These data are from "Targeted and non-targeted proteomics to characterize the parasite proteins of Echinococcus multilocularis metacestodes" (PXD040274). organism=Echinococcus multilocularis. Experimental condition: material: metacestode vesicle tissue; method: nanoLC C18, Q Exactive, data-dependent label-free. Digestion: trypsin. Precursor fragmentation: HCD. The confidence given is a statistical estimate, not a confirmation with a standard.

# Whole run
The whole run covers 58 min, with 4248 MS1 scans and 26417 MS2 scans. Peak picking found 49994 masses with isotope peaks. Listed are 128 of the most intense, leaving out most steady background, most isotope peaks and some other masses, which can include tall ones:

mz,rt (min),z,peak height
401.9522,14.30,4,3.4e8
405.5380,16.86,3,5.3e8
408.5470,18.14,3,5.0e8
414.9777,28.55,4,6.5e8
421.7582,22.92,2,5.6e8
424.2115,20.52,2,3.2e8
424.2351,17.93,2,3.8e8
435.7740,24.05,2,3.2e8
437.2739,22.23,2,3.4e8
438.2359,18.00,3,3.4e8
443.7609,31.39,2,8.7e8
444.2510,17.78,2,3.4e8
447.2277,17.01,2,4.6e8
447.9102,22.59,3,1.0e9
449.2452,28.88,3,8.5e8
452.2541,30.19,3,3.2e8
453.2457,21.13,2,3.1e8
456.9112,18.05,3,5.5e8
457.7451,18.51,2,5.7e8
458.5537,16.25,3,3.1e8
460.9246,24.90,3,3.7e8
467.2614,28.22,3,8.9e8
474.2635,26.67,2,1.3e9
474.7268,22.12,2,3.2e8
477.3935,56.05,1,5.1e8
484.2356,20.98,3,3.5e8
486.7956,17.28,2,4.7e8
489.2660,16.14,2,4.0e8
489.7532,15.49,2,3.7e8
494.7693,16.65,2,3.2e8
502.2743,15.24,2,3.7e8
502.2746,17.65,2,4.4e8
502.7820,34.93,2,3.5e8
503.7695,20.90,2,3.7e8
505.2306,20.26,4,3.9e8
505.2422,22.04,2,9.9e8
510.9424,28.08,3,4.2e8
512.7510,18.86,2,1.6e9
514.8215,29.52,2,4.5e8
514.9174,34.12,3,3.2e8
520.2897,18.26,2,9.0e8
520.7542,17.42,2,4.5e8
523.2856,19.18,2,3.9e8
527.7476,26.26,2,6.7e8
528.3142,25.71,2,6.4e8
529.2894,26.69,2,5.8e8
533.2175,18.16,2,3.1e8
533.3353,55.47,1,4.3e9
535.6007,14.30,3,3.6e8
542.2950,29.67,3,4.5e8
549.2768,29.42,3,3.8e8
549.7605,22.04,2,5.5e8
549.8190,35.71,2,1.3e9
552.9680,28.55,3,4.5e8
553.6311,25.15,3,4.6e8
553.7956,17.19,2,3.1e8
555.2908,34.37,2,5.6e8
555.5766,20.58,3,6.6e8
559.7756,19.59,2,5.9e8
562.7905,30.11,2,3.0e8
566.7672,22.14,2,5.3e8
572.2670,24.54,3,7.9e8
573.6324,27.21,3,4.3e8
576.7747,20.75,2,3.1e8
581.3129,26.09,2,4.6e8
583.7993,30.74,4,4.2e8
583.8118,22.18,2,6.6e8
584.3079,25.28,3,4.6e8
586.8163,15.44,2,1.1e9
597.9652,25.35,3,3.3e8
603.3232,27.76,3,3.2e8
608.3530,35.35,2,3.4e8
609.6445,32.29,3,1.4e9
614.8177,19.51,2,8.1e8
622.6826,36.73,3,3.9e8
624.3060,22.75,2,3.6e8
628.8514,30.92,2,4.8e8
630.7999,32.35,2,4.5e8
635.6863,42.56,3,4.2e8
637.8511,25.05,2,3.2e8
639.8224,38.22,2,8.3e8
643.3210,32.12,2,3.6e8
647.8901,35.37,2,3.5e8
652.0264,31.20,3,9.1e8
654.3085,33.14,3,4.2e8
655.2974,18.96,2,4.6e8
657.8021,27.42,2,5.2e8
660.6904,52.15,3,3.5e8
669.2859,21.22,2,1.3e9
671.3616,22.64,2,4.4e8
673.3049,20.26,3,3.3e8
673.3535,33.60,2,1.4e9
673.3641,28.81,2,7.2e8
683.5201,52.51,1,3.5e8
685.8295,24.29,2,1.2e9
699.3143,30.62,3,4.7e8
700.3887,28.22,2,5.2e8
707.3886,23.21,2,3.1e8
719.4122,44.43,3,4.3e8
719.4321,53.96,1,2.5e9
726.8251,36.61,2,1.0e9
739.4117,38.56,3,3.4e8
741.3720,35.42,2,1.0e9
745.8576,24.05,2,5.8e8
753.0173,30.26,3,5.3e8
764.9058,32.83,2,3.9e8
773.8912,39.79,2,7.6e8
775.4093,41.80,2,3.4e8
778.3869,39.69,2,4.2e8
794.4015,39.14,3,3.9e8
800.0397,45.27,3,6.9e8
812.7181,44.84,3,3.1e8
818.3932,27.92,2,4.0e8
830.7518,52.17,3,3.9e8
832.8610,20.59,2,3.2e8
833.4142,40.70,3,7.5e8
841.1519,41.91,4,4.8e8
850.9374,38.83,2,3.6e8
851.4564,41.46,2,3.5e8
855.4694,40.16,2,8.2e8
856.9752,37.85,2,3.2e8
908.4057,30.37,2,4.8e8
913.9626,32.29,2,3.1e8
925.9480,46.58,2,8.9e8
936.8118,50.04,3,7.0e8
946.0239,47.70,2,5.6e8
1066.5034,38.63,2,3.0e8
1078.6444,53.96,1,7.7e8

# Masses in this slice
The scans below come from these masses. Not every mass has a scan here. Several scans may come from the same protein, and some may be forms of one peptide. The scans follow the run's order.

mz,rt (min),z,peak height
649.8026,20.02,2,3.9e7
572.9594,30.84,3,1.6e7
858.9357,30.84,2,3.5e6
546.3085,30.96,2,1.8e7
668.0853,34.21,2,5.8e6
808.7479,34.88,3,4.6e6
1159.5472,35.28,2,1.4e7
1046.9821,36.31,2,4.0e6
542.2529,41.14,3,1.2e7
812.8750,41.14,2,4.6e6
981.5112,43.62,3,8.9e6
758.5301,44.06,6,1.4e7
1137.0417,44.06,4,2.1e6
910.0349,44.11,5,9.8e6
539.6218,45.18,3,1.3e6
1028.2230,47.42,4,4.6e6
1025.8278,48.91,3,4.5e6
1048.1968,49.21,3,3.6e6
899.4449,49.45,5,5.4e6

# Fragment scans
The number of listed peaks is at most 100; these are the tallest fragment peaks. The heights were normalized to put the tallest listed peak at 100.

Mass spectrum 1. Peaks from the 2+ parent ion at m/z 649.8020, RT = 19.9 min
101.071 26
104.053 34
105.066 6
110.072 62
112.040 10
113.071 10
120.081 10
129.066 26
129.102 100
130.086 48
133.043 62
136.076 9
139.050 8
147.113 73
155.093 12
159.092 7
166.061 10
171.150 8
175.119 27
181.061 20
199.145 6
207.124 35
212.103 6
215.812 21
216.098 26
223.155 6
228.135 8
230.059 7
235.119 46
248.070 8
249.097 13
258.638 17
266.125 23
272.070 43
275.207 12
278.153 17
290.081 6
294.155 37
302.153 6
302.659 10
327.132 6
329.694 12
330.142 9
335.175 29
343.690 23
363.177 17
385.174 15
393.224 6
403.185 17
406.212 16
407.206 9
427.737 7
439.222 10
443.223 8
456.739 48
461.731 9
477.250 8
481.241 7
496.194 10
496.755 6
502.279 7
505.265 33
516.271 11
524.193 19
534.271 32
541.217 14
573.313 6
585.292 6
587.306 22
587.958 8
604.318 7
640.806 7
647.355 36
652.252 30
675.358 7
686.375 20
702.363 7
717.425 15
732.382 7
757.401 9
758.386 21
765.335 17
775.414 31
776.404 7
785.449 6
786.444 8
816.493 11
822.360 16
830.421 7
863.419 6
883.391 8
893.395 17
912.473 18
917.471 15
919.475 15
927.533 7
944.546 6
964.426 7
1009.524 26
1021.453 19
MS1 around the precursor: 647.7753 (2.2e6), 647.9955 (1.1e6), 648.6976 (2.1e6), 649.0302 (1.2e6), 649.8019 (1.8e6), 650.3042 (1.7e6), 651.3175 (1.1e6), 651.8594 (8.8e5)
Match: (ac)-SC(cam)PHQLGAAGMK
Assignment confidence: confident
Peak identities: 101.071 [Q immonium] | 104.053 [M immonium] | 110.072 [H immonium] | 129.066 [internal GA] | 129.102 [y1-H2O] | 130.086 [y1-NH3] | 133.043 [C(cam) immonium] | 147.113 [y1] | 207.124 [internal PH-CO] | 235.119 [internal PH] | 266.125 [internal HQ] | 272.070 [b2-H2O] | 278.153 [y2] | 290.081 [b2] | 335.175 [y3] | 363.177 [internal PHQ] | 406.212 [y4] | 456.739 [y9++] | 477.250 [y5] | 496.194 [a4] | 496.755 [y10-NH3++] | 505.265 [y10++] | 524.193 [b4] | 534.271 [y6] | 604.318 [internal PHQLGA] | 647.355 [y7] | 652.252 [b5] | 758.386 [y8-NH3] | 765.335 [b6] | 775.414 [y8] | 822.360 [b7] | 893.395 [b8] | 912.473 [y9] | 964.426 [b9] | 1009.524 [y10] | 1021.453 [b10]

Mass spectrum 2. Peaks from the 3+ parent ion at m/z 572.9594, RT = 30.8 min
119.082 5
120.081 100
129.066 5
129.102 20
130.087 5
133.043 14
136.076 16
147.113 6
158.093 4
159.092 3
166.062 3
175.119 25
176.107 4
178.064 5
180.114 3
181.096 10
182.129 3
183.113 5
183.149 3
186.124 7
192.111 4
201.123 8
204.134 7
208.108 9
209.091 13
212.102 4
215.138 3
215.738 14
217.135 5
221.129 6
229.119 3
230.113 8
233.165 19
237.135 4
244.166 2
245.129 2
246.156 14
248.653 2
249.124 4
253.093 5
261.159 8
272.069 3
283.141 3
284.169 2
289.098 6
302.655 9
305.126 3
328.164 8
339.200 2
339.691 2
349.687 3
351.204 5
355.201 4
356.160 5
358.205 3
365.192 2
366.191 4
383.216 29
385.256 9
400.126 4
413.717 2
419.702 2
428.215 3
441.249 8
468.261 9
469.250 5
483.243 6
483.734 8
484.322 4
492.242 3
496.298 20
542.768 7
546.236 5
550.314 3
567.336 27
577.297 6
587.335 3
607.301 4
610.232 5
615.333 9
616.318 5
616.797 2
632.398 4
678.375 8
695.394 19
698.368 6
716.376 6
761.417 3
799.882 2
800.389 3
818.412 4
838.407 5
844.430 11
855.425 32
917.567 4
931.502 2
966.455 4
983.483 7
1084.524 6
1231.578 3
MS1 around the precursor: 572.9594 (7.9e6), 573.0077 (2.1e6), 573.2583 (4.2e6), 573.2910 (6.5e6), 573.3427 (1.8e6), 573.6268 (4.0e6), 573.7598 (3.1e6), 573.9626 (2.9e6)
Match: QPFLFTQC(cam)QAIHAR
Assignment confidence: confident
Peak identities: 120.081 [F immonium] | 133.043 [C(cam) immonium] | 158.093 [y1-NH3] | 175.119 [y1] | 192.111 [y3++] | 208.108 [b2-H2O] | 209.091 [b2-NH3] | 212.102 [internal TQ-H2O] | 217.135 [internal PF-CO] | 221.129 [internal FT-CO] | 230.113 [internal TQ] | 233.165 [internal FL-CO] | 245.129 [internal PF] | 246.156 [y2] | 248.653 [y4++] | 249.124 [internal FT] | 261.159 [internal FL] | 284.169 [y5++] | 289.098 [internal QC(cam)] | 339.691 [y6-NH3++] | 356.160 [b3-NH3] | 366.191 [y3-NH3] | 383.216 [y3] | 419.702 [y7-NH3++] | 428.215 [y7++] | 468.261 [b4-H2O] | 469.250 [b4-NH3] | 483.734 [y8-NH3++] | 492.242 [y8++] | 496.298 [y4] | 542.768 [y9++] | 550.314 [y5-NH3] | 567.336 [y5] | 607.301 [y10-H2O++] | 615.333 [b5-H2O] | 616.318 [b5-NH3] | 678.375 [y6-NH3] | 695.394 [y6] | 716.376 [b6-H2O] | 838.407 [y7-NH3] | 844.430 [b7-H2O] | 855.425 [y7] | 966.455 [y8-NH3] | 983.483 [y8] | 1084.524 [y9]

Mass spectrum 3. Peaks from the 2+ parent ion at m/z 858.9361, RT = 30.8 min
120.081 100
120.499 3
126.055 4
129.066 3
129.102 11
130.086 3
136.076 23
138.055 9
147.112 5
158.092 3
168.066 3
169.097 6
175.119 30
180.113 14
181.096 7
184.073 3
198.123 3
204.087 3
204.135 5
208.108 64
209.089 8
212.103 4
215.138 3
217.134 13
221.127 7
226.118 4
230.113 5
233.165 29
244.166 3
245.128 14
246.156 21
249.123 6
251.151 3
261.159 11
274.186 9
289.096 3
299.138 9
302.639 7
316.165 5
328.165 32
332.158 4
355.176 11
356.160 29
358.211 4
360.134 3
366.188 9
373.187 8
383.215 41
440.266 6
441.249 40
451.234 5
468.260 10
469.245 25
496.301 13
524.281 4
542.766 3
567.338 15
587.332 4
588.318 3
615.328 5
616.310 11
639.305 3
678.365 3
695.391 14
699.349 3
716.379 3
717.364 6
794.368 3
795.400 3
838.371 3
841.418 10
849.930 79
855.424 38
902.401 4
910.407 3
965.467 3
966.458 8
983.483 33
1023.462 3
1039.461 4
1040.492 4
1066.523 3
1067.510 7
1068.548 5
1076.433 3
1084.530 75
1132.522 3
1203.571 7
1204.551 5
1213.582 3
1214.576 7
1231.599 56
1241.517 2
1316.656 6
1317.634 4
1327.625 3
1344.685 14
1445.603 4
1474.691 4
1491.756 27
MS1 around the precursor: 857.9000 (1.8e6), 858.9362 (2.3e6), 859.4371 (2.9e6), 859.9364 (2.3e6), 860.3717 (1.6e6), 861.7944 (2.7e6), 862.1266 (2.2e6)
The same neutral mass as scan 2, in a different charge state and at about the same time. The peaks in common include scan 2's y3, y4, y5, y6, y7, y8, y9 and y9++.
Match: QPFLFTQC(cam)QAIHAR
Assignment confidence: confident
Peak identities: 120.081 [F immonium] | 158.092 [y1-NH3] | 175.119 [y1] | 198.123 [a2] | 208.108 [b2-H2O] | 212.103 [internal TQ-H2O] | 217.134 [internal PF-CO] | 221.127 [internal FT-CO] | 226.118 [b2] | 230.113 [internal TQ] | 233.165 [internal FL-CO] | 245.128 [internal PF] | 246.156 [y2] | 249.123 [internal FT] | 251.151 [internal IH] | 261.159 [internal FL] | 289.096 [internal QC(cam)] | 355.176 [b3-H2O] | 356.160 [b3-NH3] | 358.211 [internal PFL] | 360.134 [internal C(cam)QA] | 366.188 [y3-NH3] | 373.187 [b3] | 383.215 [y3] | 468.260 [b4-H2O] | 469.245 [b4-NH3] | 496.301 [y4] | 542.766 [y9++] | 567.338 [y5] | 615.328 [b5-H2O] | 678.365 [y6-NH3] | 695.391 [y6] | 716.379 [b6-H2O] | 717.364 [b6-NH3] | 849.930 [precursor-H2O++] | 855.424 [y7] | 966.458 [y8-NH3] | 983.483 [y8] | 1066.523 [y9-H2O] | 1067.510 [y9-NH3] | 1084.530 [y9] | 1132.522 [b9-H2O] | 1203.571 [b10-H2O] | 1204.551 [b10-NH3] | 1213.582 [y10-H2O] | 1214.576 [y10-NH3] | 1231.599 [y10] | 1316.656 [b11-H2O] | 1317.634 [b11-NH3] | 1344.685 [y11] | 1491.756 [y12]

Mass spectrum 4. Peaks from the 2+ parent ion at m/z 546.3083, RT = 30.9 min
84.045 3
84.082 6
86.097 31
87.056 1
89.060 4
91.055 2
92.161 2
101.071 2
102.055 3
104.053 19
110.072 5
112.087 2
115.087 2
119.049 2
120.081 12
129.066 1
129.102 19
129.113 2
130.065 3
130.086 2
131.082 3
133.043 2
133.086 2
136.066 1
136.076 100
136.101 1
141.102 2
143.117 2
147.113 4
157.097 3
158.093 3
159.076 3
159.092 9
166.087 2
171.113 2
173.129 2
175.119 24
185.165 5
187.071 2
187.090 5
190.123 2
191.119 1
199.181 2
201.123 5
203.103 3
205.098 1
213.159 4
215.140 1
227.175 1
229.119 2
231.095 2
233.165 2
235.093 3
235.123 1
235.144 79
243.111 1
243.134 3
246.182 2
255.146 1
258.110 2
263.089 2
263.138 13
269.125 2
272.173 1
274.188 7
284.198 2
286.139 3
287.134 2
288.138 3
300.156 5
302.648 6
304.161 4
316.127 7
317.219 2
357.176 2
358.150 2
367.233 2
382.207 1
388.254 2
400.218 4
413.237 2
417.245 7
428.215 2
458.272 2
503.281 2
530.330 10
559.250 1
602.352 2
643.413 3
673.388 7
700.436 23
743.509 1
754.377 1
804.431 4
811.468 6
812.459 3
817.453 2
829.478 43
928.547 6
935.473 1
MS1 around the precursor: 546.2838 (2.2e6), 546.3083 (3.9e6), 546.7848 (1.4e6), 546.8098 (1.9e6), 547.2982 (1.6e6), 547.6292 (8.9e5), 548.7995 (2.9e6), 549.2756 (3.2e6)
Match: YVEGLILER
Assignment confidence: confident
Peak identities: 84.045 [E-H2O immonium] | 86.097 [L/I immonium] | 102.055 [E immonium] | 112.087 [R-NH3 immonium] | 129.113 [R immonium] | 136.076 [Y immonium] | 143.117 [internal GL-CO] | 158.093 [y1-NH3] | 159.076 [internal EG-CO] | 171.113 [internal GL] | 175.119 [y1] | 187.071 [internal EG] | 199.181 [internal LI-CO] | 201.123 [internal VE-CO] | 215.140 [internal LE-CO] | 227.175 [internal LI] | 229.119 [internal VE] | 235.144 [a2] | 243.134 [internal LE] | 263.138 [b2] | 284.198 [internal GLI] | 286.139 [internal VEG] | 287.134 [y2-NH3] | 300.156 [internal EGL] | 304.161 [y2] | 400.218 [y3-NH3] | 413.237 [internal EGLI] | 417.245 [y3] | 530.330 [y4] | 643.413 [y5] | 700.436 [y6] | 811.468 [y7-H2O] | 829.478 [y7] | 928.547 [y8]

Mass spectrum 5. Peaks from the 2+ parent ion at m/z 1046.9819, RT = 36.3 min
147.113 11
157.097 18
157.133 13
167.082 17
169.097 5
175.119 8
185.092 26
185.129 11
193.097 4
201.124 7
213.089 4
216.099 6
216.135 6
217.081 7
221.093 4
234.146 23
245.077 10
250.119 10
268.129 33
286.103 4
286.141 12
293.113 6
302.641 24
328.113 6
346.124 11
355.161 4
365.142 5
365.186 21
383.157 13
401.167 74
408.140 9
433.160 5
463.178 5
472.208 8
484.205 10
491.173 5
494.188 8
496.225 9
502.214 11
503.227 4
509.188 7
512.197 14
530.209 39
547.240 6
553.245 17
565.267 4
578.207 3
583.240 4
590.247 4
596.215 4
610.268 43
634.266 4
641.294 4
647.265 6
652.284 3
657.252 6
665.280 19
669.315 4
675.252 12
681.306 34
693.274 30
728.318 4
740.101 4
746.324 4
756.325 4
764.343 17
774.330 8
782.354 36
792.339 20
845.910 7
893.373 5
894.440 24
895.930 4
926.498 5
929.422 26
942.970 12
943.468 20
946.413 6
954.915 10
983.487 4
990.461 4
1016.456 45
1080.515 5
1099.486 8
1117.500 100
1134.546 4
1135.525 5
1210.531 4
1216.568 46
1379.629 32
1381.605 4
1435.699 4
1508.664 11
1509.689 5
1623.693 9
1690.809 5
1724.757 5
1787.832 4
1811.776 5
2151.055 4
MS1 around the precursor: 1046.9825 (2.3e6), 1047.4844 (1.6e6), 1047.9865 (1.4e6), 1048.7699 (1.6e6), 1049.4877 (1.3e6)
Match: IAPSTDEYVTSFTAGGMMSK
Assignment confidence: confident
Peak identities: 147.113 [y1] | 157.097 [internal PS-CO] | 157.133 [a2] | 167.082 [internal PS-H2O] | 169.097 [internal AP] | 185.092 [internal PS] | 185.129 [b2] | 201.124 [internal VT] | 216.135 [y2-H2O] | 217.081 [internal TD] | 234.146 [y2] | 245.077 [internal DE] | 268.129 [internal PST-H2O] | 286.141 [internal PST] | 293.113 [internal EY] | 328.113 [internal TDE-H2O] | 346.124 [internal TDE] | 365.186 [y3] | 401.167 [internal PSTD] | 408.140 [internal DEY] | 496.225 [y4] | 509.188 [internal TDEY] | 530.209 [internal PSTDE] | 553.245 [y5] | 610.268 [y6] | 681.306 [y7] | 693.274 [internal PSTDEY] | 746.324 [y14-NH3++] | 764.343 [y8-H2O] | 782.354 [y8] | 929.422 [y9] | 946.413 [y18-NH3++] | 954.915 [y18++] | 1016.456 [y10] | 1099.486 [y11-H2O] | 1117.500 [y11] | 1216.568 [y12] | 1379.629 [y13] | 1508.664 [y14] | 1623.693 [y15] | 1724.757 [y16] | 1811.776 [y17]

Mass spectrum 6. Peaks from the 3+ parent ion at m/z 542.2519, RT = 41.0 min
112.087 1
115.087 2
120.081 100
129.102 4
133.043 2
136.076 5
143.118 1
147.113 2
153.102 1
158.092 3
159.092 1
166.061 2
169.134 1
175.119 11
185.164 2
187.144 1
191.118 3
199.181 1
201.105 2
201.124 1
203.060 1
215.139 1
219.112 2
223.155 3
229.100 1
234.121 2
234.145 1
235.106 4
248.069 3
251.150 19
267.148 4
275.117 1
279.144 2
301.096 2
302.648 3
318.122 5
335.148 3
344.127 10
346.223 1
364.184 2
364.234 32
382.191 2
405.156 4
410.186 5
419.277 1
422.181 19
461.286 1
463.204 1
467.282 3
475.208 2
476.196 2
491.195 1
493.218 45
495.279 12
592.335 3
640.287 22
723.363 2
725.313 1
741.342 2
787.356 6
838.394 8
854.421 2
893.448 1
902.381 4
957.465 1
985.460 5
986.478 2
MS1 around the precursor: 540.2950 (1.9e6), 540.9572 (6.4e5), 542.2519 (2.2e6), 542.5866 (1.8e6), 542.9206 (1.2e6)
Match: LHLMPMDFFASC(cam)R
Assignment confidence: confident
Peak identities: 112.087 [R-NH3 immonium] | 120.081 [F immonium] | 133.043 [C(cam) immonium] | 158.092 [y1-NH3] | 175.119 [y1] | 191.118 [internal FA-CO] | 201.105 [internal MP-CO] | 219.112 [internal FA] | 223.155 [a2] | 229.100 [internal MP] | 248.069 [internal SC(cam)] | 251.150 [b2] | 318.122 [y2-NH3] | 335.148 [y2] | 344.127 [internal PMD] | 346.223 [b3-H2O] | 364.234 [b3] | 382.191 [internal HLM] | 405.156 [y3-NH3] | 422.181 [y3] | 467.282 [a4] | 475.208 [y4-H2O] | 476.196 [y4-NH3] | 491.195 [internal PMDF] | 493.218 [y4] | 495.279 [b4] | 640.287 [y5] | 723.363 [b6] | 787.356 [y6] | 838.394 [b7] | 902.381 [y7] | 957.465 [a8] | 985.460 [b8]

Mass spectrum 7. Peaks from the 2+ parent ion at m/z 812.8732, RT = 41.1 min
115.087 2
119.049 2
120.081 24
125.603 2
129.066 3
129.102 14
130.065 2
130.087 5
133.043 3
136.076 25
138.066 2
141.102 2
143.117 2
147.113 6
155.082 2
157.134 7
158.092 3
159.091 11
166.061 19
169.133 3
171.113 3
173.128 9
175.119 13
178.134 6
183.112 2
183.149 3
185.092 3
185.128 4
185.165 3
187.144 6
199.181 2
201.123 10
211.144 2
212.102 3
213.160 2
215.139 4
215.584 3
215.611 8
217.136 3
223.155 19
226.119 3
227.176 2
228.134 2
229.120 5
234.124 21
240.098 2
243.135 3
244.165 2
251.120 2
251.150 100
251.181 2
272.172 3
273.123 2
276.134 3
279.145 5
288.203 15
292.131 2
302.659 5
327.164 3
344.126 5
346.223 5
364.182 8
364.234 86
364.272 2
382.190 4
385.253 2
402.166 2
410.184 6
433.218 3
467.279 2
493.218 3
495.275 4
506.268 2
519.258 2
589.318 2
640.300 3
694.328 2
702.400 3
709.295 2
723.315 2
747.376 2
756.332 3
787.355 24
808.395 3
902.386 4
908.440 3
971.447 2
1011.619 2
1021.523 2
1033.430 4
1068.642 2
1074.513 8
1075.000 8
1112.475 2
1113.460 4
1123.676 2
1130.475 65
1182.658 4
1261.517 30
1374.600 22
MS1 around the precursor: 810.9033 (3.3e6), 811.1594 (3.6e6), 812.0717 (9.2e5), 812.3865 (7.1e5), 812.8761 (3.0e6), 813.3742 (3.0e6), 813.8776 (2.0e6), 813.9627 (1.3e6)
Same neutral mass as scan 6, at another charge and at about the same time. Shared peaks include that scan's b2, b3, b4, y1, y4, y6 and y7.
Match: LHLMPMDFFASC(cam)R
Assignment confidence: confident
Peak identities: 120.081 [F immonium] | 133.043 [C(cam) immonium] | 158.092 [y1-NH3] | 175.119 [y1] | 223.155 [a2] | 251.150 [b2] | 344.126 [internal PMD] | 346.223 [b3-H2O] | 364.234 [b3] | 382.190 [internal HLM] | 467.279 [a4] | 493.218 [y4] | 495.275 [b4] | 756.332 [y12++] | 787.355 [y6] | 902.386 [y7] | 1033.430 [y8] | 1112.475 [y9-H2O] | 1130.475 [y9] | 1261.517 [y10] | 1374.600 [y11]

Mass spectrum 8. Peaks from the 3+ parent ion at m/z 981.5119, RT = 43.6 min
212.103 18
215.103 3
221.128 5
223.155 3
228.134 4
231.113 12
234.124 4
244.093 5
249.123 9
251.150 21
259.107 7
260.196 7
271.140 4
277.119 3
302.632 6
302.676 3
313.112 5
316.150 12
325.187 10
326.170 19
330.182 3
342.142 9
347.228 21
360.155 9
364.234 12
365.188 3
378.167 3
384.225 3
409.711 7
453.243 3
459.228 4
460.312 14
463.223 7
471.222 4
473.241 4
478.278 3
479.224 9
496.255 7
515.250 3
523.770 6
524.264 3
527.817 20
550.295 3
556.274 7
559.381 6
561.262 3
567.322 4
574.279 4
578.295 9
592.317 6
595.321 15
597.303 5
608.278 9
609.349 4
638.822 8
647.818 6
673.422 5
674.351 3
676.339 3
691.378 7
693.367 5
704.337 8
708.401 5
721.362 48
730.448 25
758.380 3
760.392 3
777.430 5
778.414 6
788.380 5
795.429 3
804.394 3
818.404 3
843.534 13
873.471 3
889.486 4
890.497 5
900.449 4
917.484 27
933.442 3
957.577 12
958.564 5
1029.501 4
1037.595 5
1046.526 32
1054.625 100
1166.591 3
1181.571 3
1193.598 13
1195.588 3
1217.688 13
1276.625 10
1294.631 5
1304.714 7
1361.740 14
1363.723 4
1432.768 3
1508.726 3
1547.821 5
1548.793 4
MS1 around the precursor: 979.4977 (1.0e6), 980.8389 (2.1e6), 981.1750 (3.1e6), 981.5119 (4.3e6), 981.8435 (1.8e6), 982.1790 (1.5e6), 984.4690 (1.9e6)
Match: IHINNEPVEFTVDAGSYPNLGNVLSIK with an M+2 precursor
Assignment confidence: confident
Peak identities: 212.103 [internal PN] | 215.103 [internal VD] | 221.128 [internal FT-CO] | 223.155 [a2] | 228.134 [internal IN] | 231.113 [internal FT-H2O] | 244.093 [internal NE] | 249.123 [internal FT] | 251.150 [b2] | 259.107 [internal EF-H2O] | 260.196 [y2] | 271.140 [internal GNV] | 277.119 [internal EF] | 316.150 [internal TVD] | 325.187 [internal PNL] | 326.170 [internal EPV] | 347.228 [y3] | 360.155 [internal EFT-H2O] | 364.234 [b3] | 378.167 [internal EFT] | 384.225 [internal LGNV] | 409.711 [b7++] | 460.312 [y4] | 471.222 [internal INNE] | 473.241 [internal PVEF] | 478.278 [b4] | 496.255 [internal PNLGN] | 515.250 [b9-NH3++] | 523.770 [b9++] | 527.817 [y10++] | 559.381 [y5] | 592.317 [b5] | 595.321 [internal PNLGNV] | 597.303 [b10++] | 609.349 [y11++] | 638.822 [b11-H2O++] | 647.818 [b11++] | 673.422 [y6] | 693.367 [a6] | 704.337 [b6-NH3] | 721.362 [b6] | 730.448 [y7] | 818.404 [b7] | 843.534 [y8] | 889.486 [a8] | 900.449 [b8-NH3] | 917.484 [b8] | 957.577 [y9] | 1029.501 [b9-NH3] | 1037.595 [y10-NH3] | 1046.526 [b9] | 1054.625 [y10] | 1166.591 [y22-NH3++] | 1193.598 [b10] | 1217.688 [y11] | 1276.625 [b11-H2O] | 1294.631 [b11] | 1304.714 [y12] | 1361.740 [y13] | 1432.768 [y14] | 1508.726 [b13] | 1547.821 [y15]

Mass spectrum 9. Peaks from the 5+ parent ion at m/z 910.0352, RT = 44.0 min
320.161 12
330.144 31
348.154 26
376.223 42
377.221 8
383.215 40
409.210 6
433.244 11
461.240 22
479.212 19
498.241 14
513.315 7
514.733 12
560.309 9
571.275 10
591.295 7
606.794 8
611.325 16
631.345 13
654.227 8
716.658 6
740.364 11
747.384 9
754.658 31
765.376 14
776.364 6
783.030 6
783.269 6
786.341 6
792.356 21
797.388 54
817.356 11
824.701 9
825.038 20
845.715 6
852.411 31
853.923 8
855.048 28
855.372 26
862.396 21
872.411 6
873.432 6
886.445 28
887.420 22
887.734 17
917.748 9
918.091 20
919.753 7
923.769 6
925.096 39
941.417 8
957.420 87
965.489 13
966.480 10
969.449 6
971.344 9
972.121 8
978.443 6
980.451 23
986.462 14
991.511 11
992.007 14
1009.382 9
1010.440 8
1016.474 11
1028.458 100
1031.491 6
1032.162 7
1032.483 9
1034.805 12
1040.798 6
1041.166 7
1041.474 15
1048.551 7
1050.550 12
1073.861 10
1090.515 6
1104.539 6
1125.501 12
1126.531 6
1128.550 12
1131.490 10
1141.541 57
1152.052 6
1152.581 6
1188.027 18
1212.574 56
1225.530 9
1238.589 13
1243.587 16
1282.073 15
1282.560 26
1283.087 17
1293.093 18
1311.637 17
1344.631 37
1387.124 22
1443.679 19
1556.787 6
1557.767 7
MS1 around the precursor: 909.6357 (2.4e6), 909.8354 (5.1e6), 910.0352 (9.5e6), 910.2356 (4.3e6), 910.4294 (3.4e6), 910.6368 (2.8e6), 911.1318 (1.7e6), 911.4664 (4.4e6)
Match: STPSGHC(cam)DEPEKPSIHYFHQDIPIPSYLVALAC(cam)GELDHAR with an M+2 precursor
Assignment confidence: fairly confident
Peak identities: 330.144 [internal PSY-H2O] | 348.154 [internal PSY] | 376.223 [internal YLV] | 383.215 [y3] | 461.240 [internal IPSY] | 479.212 [y8++] | 498.241 [y4] | 514.733 [y9++] | 560.309 [internal PSYLV] | 571.275 [y10++] | 591.295 [y16+++] | 606.794 [y11++] | 611.325 [y5] | 631.345 [internal PSYLVA] | 654.227 [internal PSGHC(cam)D] | 740.364 [y6] | 797.388 [y7] | 817.356 [b21+++] | 855.048 [b22+++] | 886.445 [y16++] | 925.096 [b24+++] | 957.420 [y8] | 971.344 [b9] | 986.462 [b26+++] | 991.511 [y18++] | 992.007 [y18++ isotope] | 1010.440 [y9-H2O] | 1028.458 [y9] | 1040.798 [b27+++] | 1073.861 [y28+++] | 1141.541 [y10] | 1212.574 [y11] | 1225.530 [b21++] | 1282.073 [b22++] | 1311.637 [y12] | 1387.124 [b24++]

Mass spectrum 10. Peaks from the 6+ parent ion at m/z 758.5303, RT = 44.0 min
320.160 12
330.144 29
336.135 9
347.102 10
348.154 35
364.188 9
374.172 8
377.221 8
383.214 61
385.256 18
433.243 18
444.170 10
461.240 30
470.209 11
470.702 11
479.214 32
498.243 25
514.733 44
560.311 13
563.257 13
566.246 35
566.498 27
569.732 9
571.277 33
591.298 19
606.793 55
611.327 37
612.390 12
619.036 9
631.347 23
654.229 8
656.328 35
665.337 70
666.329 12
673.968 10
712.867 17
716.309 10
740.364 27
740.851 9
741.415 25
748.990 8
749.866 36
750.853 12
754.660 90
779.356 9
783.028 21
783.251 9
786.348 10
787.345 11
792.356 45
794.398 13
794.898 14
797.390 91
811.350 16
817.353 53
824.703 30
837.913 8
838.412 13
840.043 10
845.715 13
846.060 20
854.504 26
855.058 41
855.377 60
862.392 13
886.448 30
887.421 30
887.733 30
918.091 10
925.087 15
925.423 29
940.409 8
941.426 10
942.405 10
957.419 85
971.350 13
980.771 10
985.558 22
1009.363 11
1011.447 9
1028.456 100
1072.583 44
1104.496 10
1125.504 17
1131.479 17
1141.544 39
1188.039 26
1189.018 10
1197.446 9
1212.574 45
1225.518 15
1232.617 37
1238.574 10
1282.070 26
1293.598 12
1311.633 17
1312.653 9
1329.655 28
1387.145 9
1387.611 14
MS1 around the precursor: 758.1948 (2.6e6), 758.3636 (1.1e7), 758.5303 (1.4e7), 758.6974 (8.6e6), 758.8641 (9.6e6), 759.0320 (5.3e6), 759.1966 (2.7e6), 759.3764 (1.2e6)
Match: STPSGHC(cam)DEPEKPSIHYFHQDIPIPSYLVALAC(cam)GELDHAR with an M+2 precursor
Assignment confidence: fairly confident
Peak identities: 330.144 [internal PSY-H2O] | 347.102 [internal C(cam)GE] | 348.154 [internal PSY] | 364.188 [internal SYL] | 383.214 [y3] | 461.240 [internal IPSY] | 470.209 [y8-H2O++] | 470.702 [y8-NH3++] | 479.214 [y8++] | 498.243 [y4] | 514.733 [y9++] | 560.311 [internal PSYLV] | 571.277 [y10++] | 591.298 [y16+++] | 606.793 [y11++] | 611.327 [y5] | 631.347 [internal PSYLVA] | 654.229 [internal PSGHC(cam)D] | 656.328 [y12++] | 712.867 [y13++] | 740.364 [y6] | 794.398 [y14++] | 794.898 [y14++ isotope] | 797.390 [y7] | 817.353 [b21+++] | 837.913 [y15++] | 838.412 [y15++ isotope] | 855.058 [b22+++] | 886.448 [y16++] | 925.087 [b24+++] | 925.423 [b24+++ isotope] | 957.419 [y8] | 971.350 [b9] | 1028.456 [y9] | 1141.544 [y10] | 1197.446 [b11] | 1212.574 [y11] | 1225.518 [b21++] | 1282.070 [b22++] | 1311.633 [y12] | 1387.145 [b24++]

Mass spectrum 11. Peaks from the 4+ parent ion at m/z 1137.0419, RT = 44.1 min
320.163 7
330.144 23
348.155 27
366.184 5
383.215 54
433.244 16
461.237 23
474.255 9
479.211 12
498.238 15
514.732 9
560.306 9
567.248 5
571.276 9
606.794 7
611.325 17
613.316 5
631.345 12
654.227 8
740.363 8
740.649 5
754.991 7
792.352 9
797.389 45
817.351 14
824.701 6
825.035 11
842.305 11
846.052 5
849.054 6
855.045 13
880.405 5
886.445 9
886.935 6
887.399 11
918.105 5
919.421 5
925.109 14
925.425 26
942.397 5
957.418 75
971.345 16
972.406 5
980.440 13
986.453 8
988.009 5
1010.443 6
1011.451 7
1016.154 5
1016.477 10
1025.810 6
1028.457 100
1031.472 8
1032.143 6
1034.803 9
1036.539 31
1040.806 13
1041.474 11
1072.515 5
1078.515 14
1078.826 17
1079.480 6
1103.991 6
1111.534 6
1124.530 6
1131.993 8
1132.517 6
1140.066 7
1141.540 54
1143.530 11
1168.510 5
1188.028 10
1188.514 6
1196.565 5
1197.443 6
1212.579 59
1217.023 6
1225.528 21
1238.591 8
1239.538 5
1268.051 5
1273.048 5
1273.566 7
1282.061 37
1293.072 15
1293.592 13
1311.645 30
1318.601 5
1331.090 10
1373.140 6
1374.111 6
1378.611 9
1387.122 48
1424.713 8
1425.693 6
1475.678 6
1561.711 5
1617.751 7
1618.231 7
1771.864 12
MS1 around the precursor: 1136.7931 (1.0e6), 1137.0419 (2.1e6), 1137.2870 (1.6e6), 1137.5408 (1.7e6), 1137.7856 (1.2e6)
Match: STPSGHC(cam)DEPEKPSIHYFHQDIPIPSYLVALAC(cam)GELDHAR with an M+1 precursor
Assignment confidence: confident
Peak identities: 330.144 [internal PSY-H2O] | 348.155 [internal PSY] | 366.184 [y3-NH3] | 383.215 [y3] | 461.237 [internal IPSY] | 479.211 [y8++] | 498.238 [y4] | 514.732 [y9++] | 560.306 [internal PSYLV] | 567.248 [b6] | 571.276 [y10++] | 606.794 [y11++] | 611.325 [y5] | 631.345 [internal PSYLVA] | 654.227 [internal PSGHC(cam)D] | 740.363 [y6] | 797.389 [y7] | 817.351 [b21+++] | 842.305 [b8] | 855.045 [b22+++] | 880.405 [b16++] | 886.445 [y16++] | 887.399 [b23+++] | 925.109 [b24+++] | 957.418 [y8] | 971.345 [b9] | 986.453 [b26+++] | 1010.443 [y9-H2O] | 1011.451 [y9-H2O isotope] | 1028.457 [y9] | 1040.806 [b27+++] | 1078.515 [b28+++] | 1103.991 [b19++] | 1111.534 [b29+++] | 1124.530 [y10-NH3] | 1132.517 [precursor-NH3++++] | 1141.540 [y10] | 1196.565 [b32+++] | 1197.443 [b11] | 1212.579 [y11] | 1217.023 [b21-NH3++] | 1225.528 [b21++] | 1273.048 [b22-H2O++] | 1273.566 [b22-NH3++] | 1282.061 [b22++] | 1311.645 [y12] | 1378.611 [b24-NH3++] | 1387.122 [b24++] | 1424.713 [y13] | 1771.864 [y16]

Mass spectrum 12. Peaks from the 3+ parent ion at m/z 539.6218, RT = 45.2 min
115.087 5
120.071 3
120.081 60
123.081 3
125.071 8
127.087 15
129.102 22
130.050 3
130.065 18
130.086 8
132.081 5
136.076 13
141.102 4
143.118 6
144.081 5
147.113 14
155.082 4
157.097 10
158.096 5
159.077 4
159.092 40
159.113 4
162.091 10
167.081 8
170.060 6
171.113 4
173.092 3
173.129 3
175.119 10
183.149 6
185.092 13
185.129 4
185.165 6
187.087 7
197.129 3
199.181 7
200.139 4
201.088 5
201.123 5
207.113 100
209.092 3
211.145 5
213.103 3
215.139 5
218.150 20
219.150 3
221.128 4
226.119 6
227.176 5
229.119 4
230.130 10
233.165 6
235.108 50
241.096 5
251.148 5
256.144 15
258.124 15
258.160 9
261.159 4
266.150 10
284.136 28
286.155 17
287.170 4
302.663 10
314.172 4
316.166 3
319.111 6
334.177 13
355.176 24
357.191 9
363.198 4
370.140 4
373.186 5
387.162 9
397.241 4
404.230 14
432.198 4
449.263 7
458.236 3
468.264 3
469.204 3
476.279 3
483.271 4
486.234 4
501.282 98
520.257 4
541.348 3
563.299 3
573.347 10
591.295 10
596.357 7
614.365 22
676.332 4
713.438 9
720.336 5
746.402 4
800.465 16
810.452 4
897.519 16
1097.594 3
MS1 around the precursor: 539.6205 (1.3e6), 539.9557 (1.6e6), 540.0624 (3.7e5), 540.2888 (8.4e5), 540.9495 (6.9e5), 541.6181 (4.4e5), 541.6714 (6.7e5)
Match: SFVWAEPSVLPWAK
Assignment confidence: confident
Peak identities: 120.081 [F immonium] | 129.102 [y1-H2O] | 130.086 [y1-NH3] | 147.113 [y1] | 157.097 [internal PS-CO] | 159.092 [W immonium] | 167.081 [internal PS-H2O] | 173.092 [internal AE-CO] | 183.149 [internal LP-CO] | 185.092 [internal PS] | 200.139 [y2-H2O] | 201.088 [internal AE] | 201.123 [y2-NH3] | 207.113 [a2] | 211.145 [internal LP] | 218.150 [y2] | 230.130 [internal WA-CO] | 235.108 [b2] | 251.148 [y4++] | 258.124 [internal WA] | 258.160 [internal VW-CO] | 286.155 [internal VW] | 316.166 [b3-H2O] | 334.177 [b3] | 355.176 [internal PWA] | 357.191 [internal VWA] | 404.230 [y3] | 449.263 [y8++] | 468.264 [internal LPWA] | 483.271 [y4-H2O] | 486.234 [internal VWAE] | 501.282 [y4] | 520.257 [b4] | 563.299 [a5] | 591.295 [b5] | 614.365 [y5] | 713.438 [y6] | 720.336 [b6] | 800.465 [y7] | 897.519 [y8] | 1097.594 [y10]

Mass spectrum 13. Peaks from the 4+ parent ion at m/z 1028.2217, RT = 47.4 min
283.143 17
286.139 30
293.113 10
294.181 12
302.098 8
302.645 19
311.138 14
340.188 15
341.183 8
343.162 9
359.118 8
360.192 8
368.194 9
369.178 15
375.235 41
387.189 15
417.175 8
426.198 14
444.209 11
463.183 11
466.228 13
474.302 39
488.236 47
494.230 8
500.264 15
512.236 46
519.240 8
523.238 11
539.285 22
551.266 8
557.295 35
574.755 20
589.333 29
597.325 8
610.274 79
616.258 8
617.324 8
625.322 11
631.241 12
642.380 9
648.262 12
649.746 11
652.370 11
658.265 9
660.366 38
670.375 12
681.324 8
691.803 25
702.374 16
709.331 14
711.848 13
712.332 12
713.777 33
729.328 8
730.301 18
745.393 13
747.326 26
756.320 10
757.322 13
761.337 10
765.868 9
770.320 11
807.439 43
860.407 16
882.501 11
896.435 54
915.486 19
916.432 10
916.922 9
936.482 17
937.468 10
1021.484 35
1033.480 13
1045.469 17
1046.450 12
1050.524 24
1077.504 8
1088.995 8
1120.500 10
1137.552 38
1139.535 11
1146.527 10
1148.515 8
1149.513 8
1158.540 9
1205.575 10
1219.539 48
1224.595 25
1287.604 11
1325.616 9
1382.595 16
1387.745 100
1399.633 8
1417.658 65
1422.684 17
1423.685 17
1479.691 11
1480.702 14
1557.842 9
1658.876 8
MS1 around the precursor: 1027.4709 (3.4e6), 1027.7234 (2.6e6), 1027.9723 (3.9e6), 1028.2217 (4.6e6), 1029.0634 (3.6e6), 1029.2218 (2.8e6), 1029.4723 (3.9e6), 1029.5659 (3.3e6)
Match: VPFSSVQDC(cam)QAYMLFYEPLEGDIPDATHPFTSTESK with an M+3 precursor
Assignment confidence: fairly confident
Peak identities: 551.266 [y5] | 589.333 [a6] | 617.324 [b6] | 681.324 [y19+++] | 709.331 [y13++] | 745.393 [b7] | 765.868 [y14++] | 860.407 [b8] | 896.435 [y8] | 916.432 [y17++] | 1021.484 [y19++] | 1033.480 [y9] | 1077.504 [y20-NH3++] | 1120.500 [a10] | 1148.515 [b10] | 1149.513 [b10 isotope] | 1158.540 [y21-H2O++] | 1205.575 [y11] | 1219.539 [b11] | 1382.595 [b12] | 1399.633 [y13-H2O] | 1417.658 [y13]

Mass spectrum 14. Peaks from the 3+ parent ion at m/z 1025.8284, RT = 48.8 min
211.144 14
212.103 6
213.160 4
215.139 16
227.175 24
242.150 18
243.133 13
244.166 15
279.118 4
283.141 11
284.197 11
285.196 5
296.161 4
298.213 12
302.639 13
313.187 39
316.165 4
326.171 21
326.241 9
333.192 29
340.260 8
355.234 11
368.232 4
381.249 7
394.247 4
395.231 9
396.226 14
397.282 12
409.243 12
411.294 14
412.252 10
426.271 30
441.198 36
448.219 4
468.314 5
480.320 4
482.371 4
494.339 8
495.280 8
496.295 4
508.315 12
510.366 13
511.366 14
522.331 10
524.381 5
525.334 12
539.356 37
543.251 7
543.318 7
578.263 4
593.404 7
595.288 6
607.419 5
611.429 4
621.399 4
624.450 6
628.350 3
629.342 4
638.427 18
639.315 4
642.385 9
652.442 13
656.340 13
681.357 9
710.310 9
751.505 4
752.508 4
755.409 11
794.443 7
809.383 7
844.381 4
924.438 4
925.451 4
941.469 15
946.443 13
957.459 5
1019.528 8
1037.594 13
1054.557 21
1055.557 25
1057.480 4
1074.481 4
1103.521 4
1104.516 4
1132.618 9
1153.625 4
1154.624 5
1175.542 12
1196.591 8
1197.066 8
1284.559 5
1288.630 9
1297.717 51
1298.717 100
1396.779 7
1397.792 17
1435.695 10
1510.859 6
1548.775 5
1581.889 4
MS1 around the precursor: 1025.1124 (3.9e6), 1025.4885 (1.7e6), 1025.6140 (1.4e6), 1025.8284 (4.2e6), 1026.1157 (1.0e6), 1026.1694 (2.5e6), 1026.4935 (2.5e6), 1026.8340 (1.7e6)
Match: LEPIDDPSSESNLELFLTQHVDFDWK with an M+1 precursor
Assignment confidence: fairly confident
Peak identities: 215.139 [a2] | 243.133 [b2] | 316.165 [y2-NH3] | 333.192 [y2] | 448.219 [y3] | 578.263 [y4-NH3] | 595.288 [y4] | 710.310 [y5] | 809.383 [y6] | 946.443 [y7] | 1057.480 [y8-NH3] | 1074.481 [y8] | 1104.516 [y18++] | 1175.542 [y9] | 1196.591 [y20++] | 1284.559 [b12] | 1288.630 [y10] | 1435.695 [y11] | 1548.775 [y12]

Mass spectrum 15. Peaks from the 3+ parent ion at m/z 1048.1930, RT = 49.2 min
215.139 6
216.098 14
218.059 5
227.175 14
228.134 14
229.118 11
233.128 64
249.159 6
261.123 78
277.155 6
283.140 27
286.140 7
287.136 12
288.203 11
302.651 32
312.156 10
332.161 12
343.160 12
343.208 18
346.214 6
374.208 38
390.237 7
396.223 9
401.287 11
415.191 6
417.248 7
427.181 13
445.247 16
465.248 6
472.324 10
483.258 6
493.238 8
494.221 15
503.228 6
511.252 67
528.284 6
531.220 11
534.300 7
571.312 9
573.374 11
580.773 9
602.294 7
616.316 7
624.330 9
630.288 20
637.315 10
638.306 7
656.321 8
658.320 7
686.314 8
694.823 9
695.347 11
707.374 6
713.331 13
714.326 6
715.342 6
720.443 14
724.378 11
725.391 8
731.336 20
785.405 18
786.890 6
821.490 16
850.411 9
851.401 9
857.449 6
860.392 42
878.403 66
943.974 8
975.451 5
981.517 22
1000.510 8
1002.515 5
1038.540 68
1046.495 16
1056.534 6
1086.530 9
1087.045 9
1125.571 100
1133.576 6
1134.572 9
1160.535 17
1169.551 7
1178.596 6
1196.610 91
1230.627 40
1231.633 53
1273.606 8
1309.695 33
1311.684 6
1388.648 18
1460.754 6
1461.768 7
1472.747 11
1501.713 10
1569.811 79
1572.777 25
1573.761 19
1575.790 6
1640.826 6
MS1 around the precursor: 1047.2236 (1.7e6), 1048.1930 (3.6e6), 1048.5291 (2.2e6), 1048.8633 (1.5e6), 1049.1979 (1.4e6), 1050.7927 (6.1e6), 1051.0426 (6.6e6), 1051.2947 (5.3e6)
Match: YTEHVTFPANLDLAPYLASGC(cam)TFTALIR with an M+1 precursor
Assignment confidence: confident
Peak identities: 216.098 [internal ASG] | 218.059 [internal GC(cam)] | 227.175 [internal LI] | 228.134 [internal NL] | 229.118 [internal LD] | 233.128 [internal PY-CO] | 249.159 [internal YL-CO] | 261.123 [internal PY] | 277.155 [internal YL] | 283.140 [internal PAN] | 288.203 [y2] | 332.161 [internal APY] | 343.160 [internal NLD] | 374.208 [internal PYL] | 396.223 [internal PANL] | 401.287 [y3] | 445.247 [internal VTFP] | 472.324 [y4] | 503.228 [a4] | 511.252 [internal PANLD] | 531.220 [b4] | 573.374 [y5] | 580.773 [b10++] | 602.294 [a5] | 630.288 [b5] | 637.315 [b11++] | 686.314 [b12-NH3++] | 694.823 [b12++] | 713.331 [b6-H2O] | 720.443 [y6] | 731.336 [b6] | 785.405 [y14++] | 786.890 [b14++] | 821.490 [y7] | 850.411 [a7] | 860.392 [b7-H2O] | 878.403 [b7] | 975.451 [b8] | 981.517 [y8] | 1038.540 [y9] | 1046.495 [b9] | 1125.571 [y10] | 1160.535 [b10] | 1178.596 [y11-H2O] | 1196.610 [y11] | 1309.695 [y12] | 1388.648 [b12] | 1472.747 [y13] | 1569.811 [y14] | 1572.777 [b14]

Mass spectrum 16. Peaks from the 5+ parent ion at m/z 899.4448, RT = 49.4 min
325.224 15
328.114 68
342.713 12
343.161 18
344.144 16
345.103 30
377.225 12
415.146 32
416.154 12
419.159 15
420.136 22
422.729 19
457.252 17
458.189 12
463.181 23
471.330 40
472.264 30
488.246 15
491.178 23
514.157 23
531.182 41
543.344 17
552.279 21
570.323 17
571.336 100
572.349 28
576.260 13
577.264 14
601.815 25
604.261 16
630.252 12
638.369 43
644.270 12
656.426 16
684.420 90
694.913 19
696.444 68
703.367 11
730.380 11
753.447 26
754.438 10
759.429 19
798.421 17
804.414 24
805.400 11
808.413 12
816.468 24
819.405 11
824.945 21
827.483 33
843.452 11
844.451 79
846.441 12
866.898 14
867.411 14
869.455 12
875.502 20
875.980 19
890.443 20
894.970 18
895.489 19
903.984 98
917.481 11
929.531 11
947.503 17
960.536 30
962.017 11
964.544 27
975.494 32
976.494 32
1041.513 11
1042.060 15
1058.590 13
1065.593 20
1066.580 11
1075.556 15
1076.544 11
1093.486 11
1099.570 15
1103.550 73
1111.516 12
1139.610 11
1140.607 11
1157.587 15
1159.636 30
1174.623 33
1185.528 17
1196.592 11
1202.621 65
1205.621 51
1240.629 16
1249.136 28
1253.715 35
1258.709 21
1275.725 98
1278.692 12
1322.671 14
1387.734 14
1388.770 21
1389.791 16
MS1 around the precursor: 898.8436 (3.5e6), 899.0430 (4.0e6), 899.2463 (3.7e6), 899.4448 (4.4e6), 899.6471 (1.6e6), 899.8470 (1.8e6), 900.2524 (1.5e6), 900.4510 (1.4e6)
Match: SVIVHHGNTLYTGHYVAYRC(cam)WIGGDVESASANEWILGSDR with an M+3 precursor
Assignment confidence: doubtful
Peak identities: 422.729 [b8++] | 488.246 [y8++] | 844.451 [b8] | 846.441 [y7] | 975.494 [y8] | 976.494 [y8 isotope] | 1058.590 [b10] | 1076.544 [b19-NH3++] | 1322.671 [b12]

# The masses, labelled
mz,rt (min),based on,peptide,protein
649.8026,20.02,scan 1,(ac)-SC(cam)PHQLGAAGMK,Leukotriene A 4 hydrolase (A0A068YFE2)
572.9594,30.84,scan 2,QPFLFTQC(cam)QAIHAR,Leukotriene A 4 hydrolase (A0A068YFE2)
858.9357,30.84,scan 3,QPFLFTQC(cam)QAIHAR,Leukotriene A 4 hydrolase (A0A068YFE2)
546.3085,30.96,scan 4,YVEGLILER,Leukotriene A 4 hydrolase (A0A068YFE2)
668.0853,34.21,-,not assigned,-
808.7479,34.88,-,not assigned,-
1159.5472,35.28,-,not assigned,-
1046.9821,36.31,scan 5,IAPSTDEYVTSFTAGGMMSK,ubiquitinyl hydrolase 1 (A0A068XTA0)
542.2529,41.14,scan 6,LHLMPMDFFASC(cam)R,Leukotriene A 4 hydrolase (A0A068YFE2)
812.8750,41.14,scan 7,LHLMPMDFFASC(cam)R,Leukotriene A 4 hydrolase (A0A068YFE2)
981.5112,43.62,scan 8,IHINNEPVEFTVDAGSYPNLGNVLSIK with an M+2 precursor,Leukotriene A 4 hydrolase (A0A068YFE2)
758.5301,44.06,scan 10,STPSGHC(cam)DEPEKPSIHYFHQDIPIPSYLVALAC(cam)GELDHAR with an M+2 precursor,Leukotriene A 4 hydrolase (A0A068YFE2)
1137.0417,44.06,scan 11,STPSGHC(cam)DEPEKPSIHYFHQDIPIPSYLVALAC(cam)GELDHAR with an M+1 precursor,Leukotriene A 4 hydrolase (A0A068YFE2)
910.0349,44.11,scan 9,STPSGHC(cam)DEPEKPSIHYFHQDIPIPSYLVALAC(cam)GELDHAR with an M+2 precursor,Leukotriene A 4 hydrolase (A0A068YFE2)
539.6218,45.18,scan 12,SFVWAEPSVLPWAK,Leukotriene A 4 hydrolase (A0A068YFE2)
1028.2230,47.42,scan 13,VPFSSVQDC(cam)QAYMLFYEPLEGDIPDATHPFTSTESK with an M+3 precursor,ubiquitinyl hydrolase 1 (A0A068XTA0)
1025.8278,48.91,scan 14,LEPIDDPSSESNLELFLTQHVDFDWK with an M+1 precursor,Leukotriene A 4 hydrolase (A0A068YFE2)
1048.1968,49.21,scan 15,YTEHVTFPANLDLAPYLASGC(cam)TFTALIR with an M+1 precursor,ubiquitinyl hydrolase 1 (A0A068XTA0)
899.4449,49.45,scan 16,SVIVHHGNTLYTGHYVAYRC(cam)WIGGDVESASANEWILGSDR with an M+3 precursor (only a guess),"ubiquitinyl hydrolase 1 (A0A068XTA0), if the peptide is right"

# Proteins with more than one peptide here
- Scans 1, 2, 3, 4, 6, 7, 8, 9, 10, 11, 12 and 14: 8 peptides of Leukotriene A 4 hydrolase (EmuJ_000972400, A0A068YFE2). These scans cover residues 2-39, 53-65, 80-106, 142-155, 189-228, 233-246 and 338-346 of its 626 residues.
- Scans 5, 13 and 15: 3 peptides of ubiquitinyl hydrolase 1 (EmuJ_000314400, A0A068XTA0). These scans cover residues 394-441 and 507-542 of its 588 residues. Scan 16 may belong here too.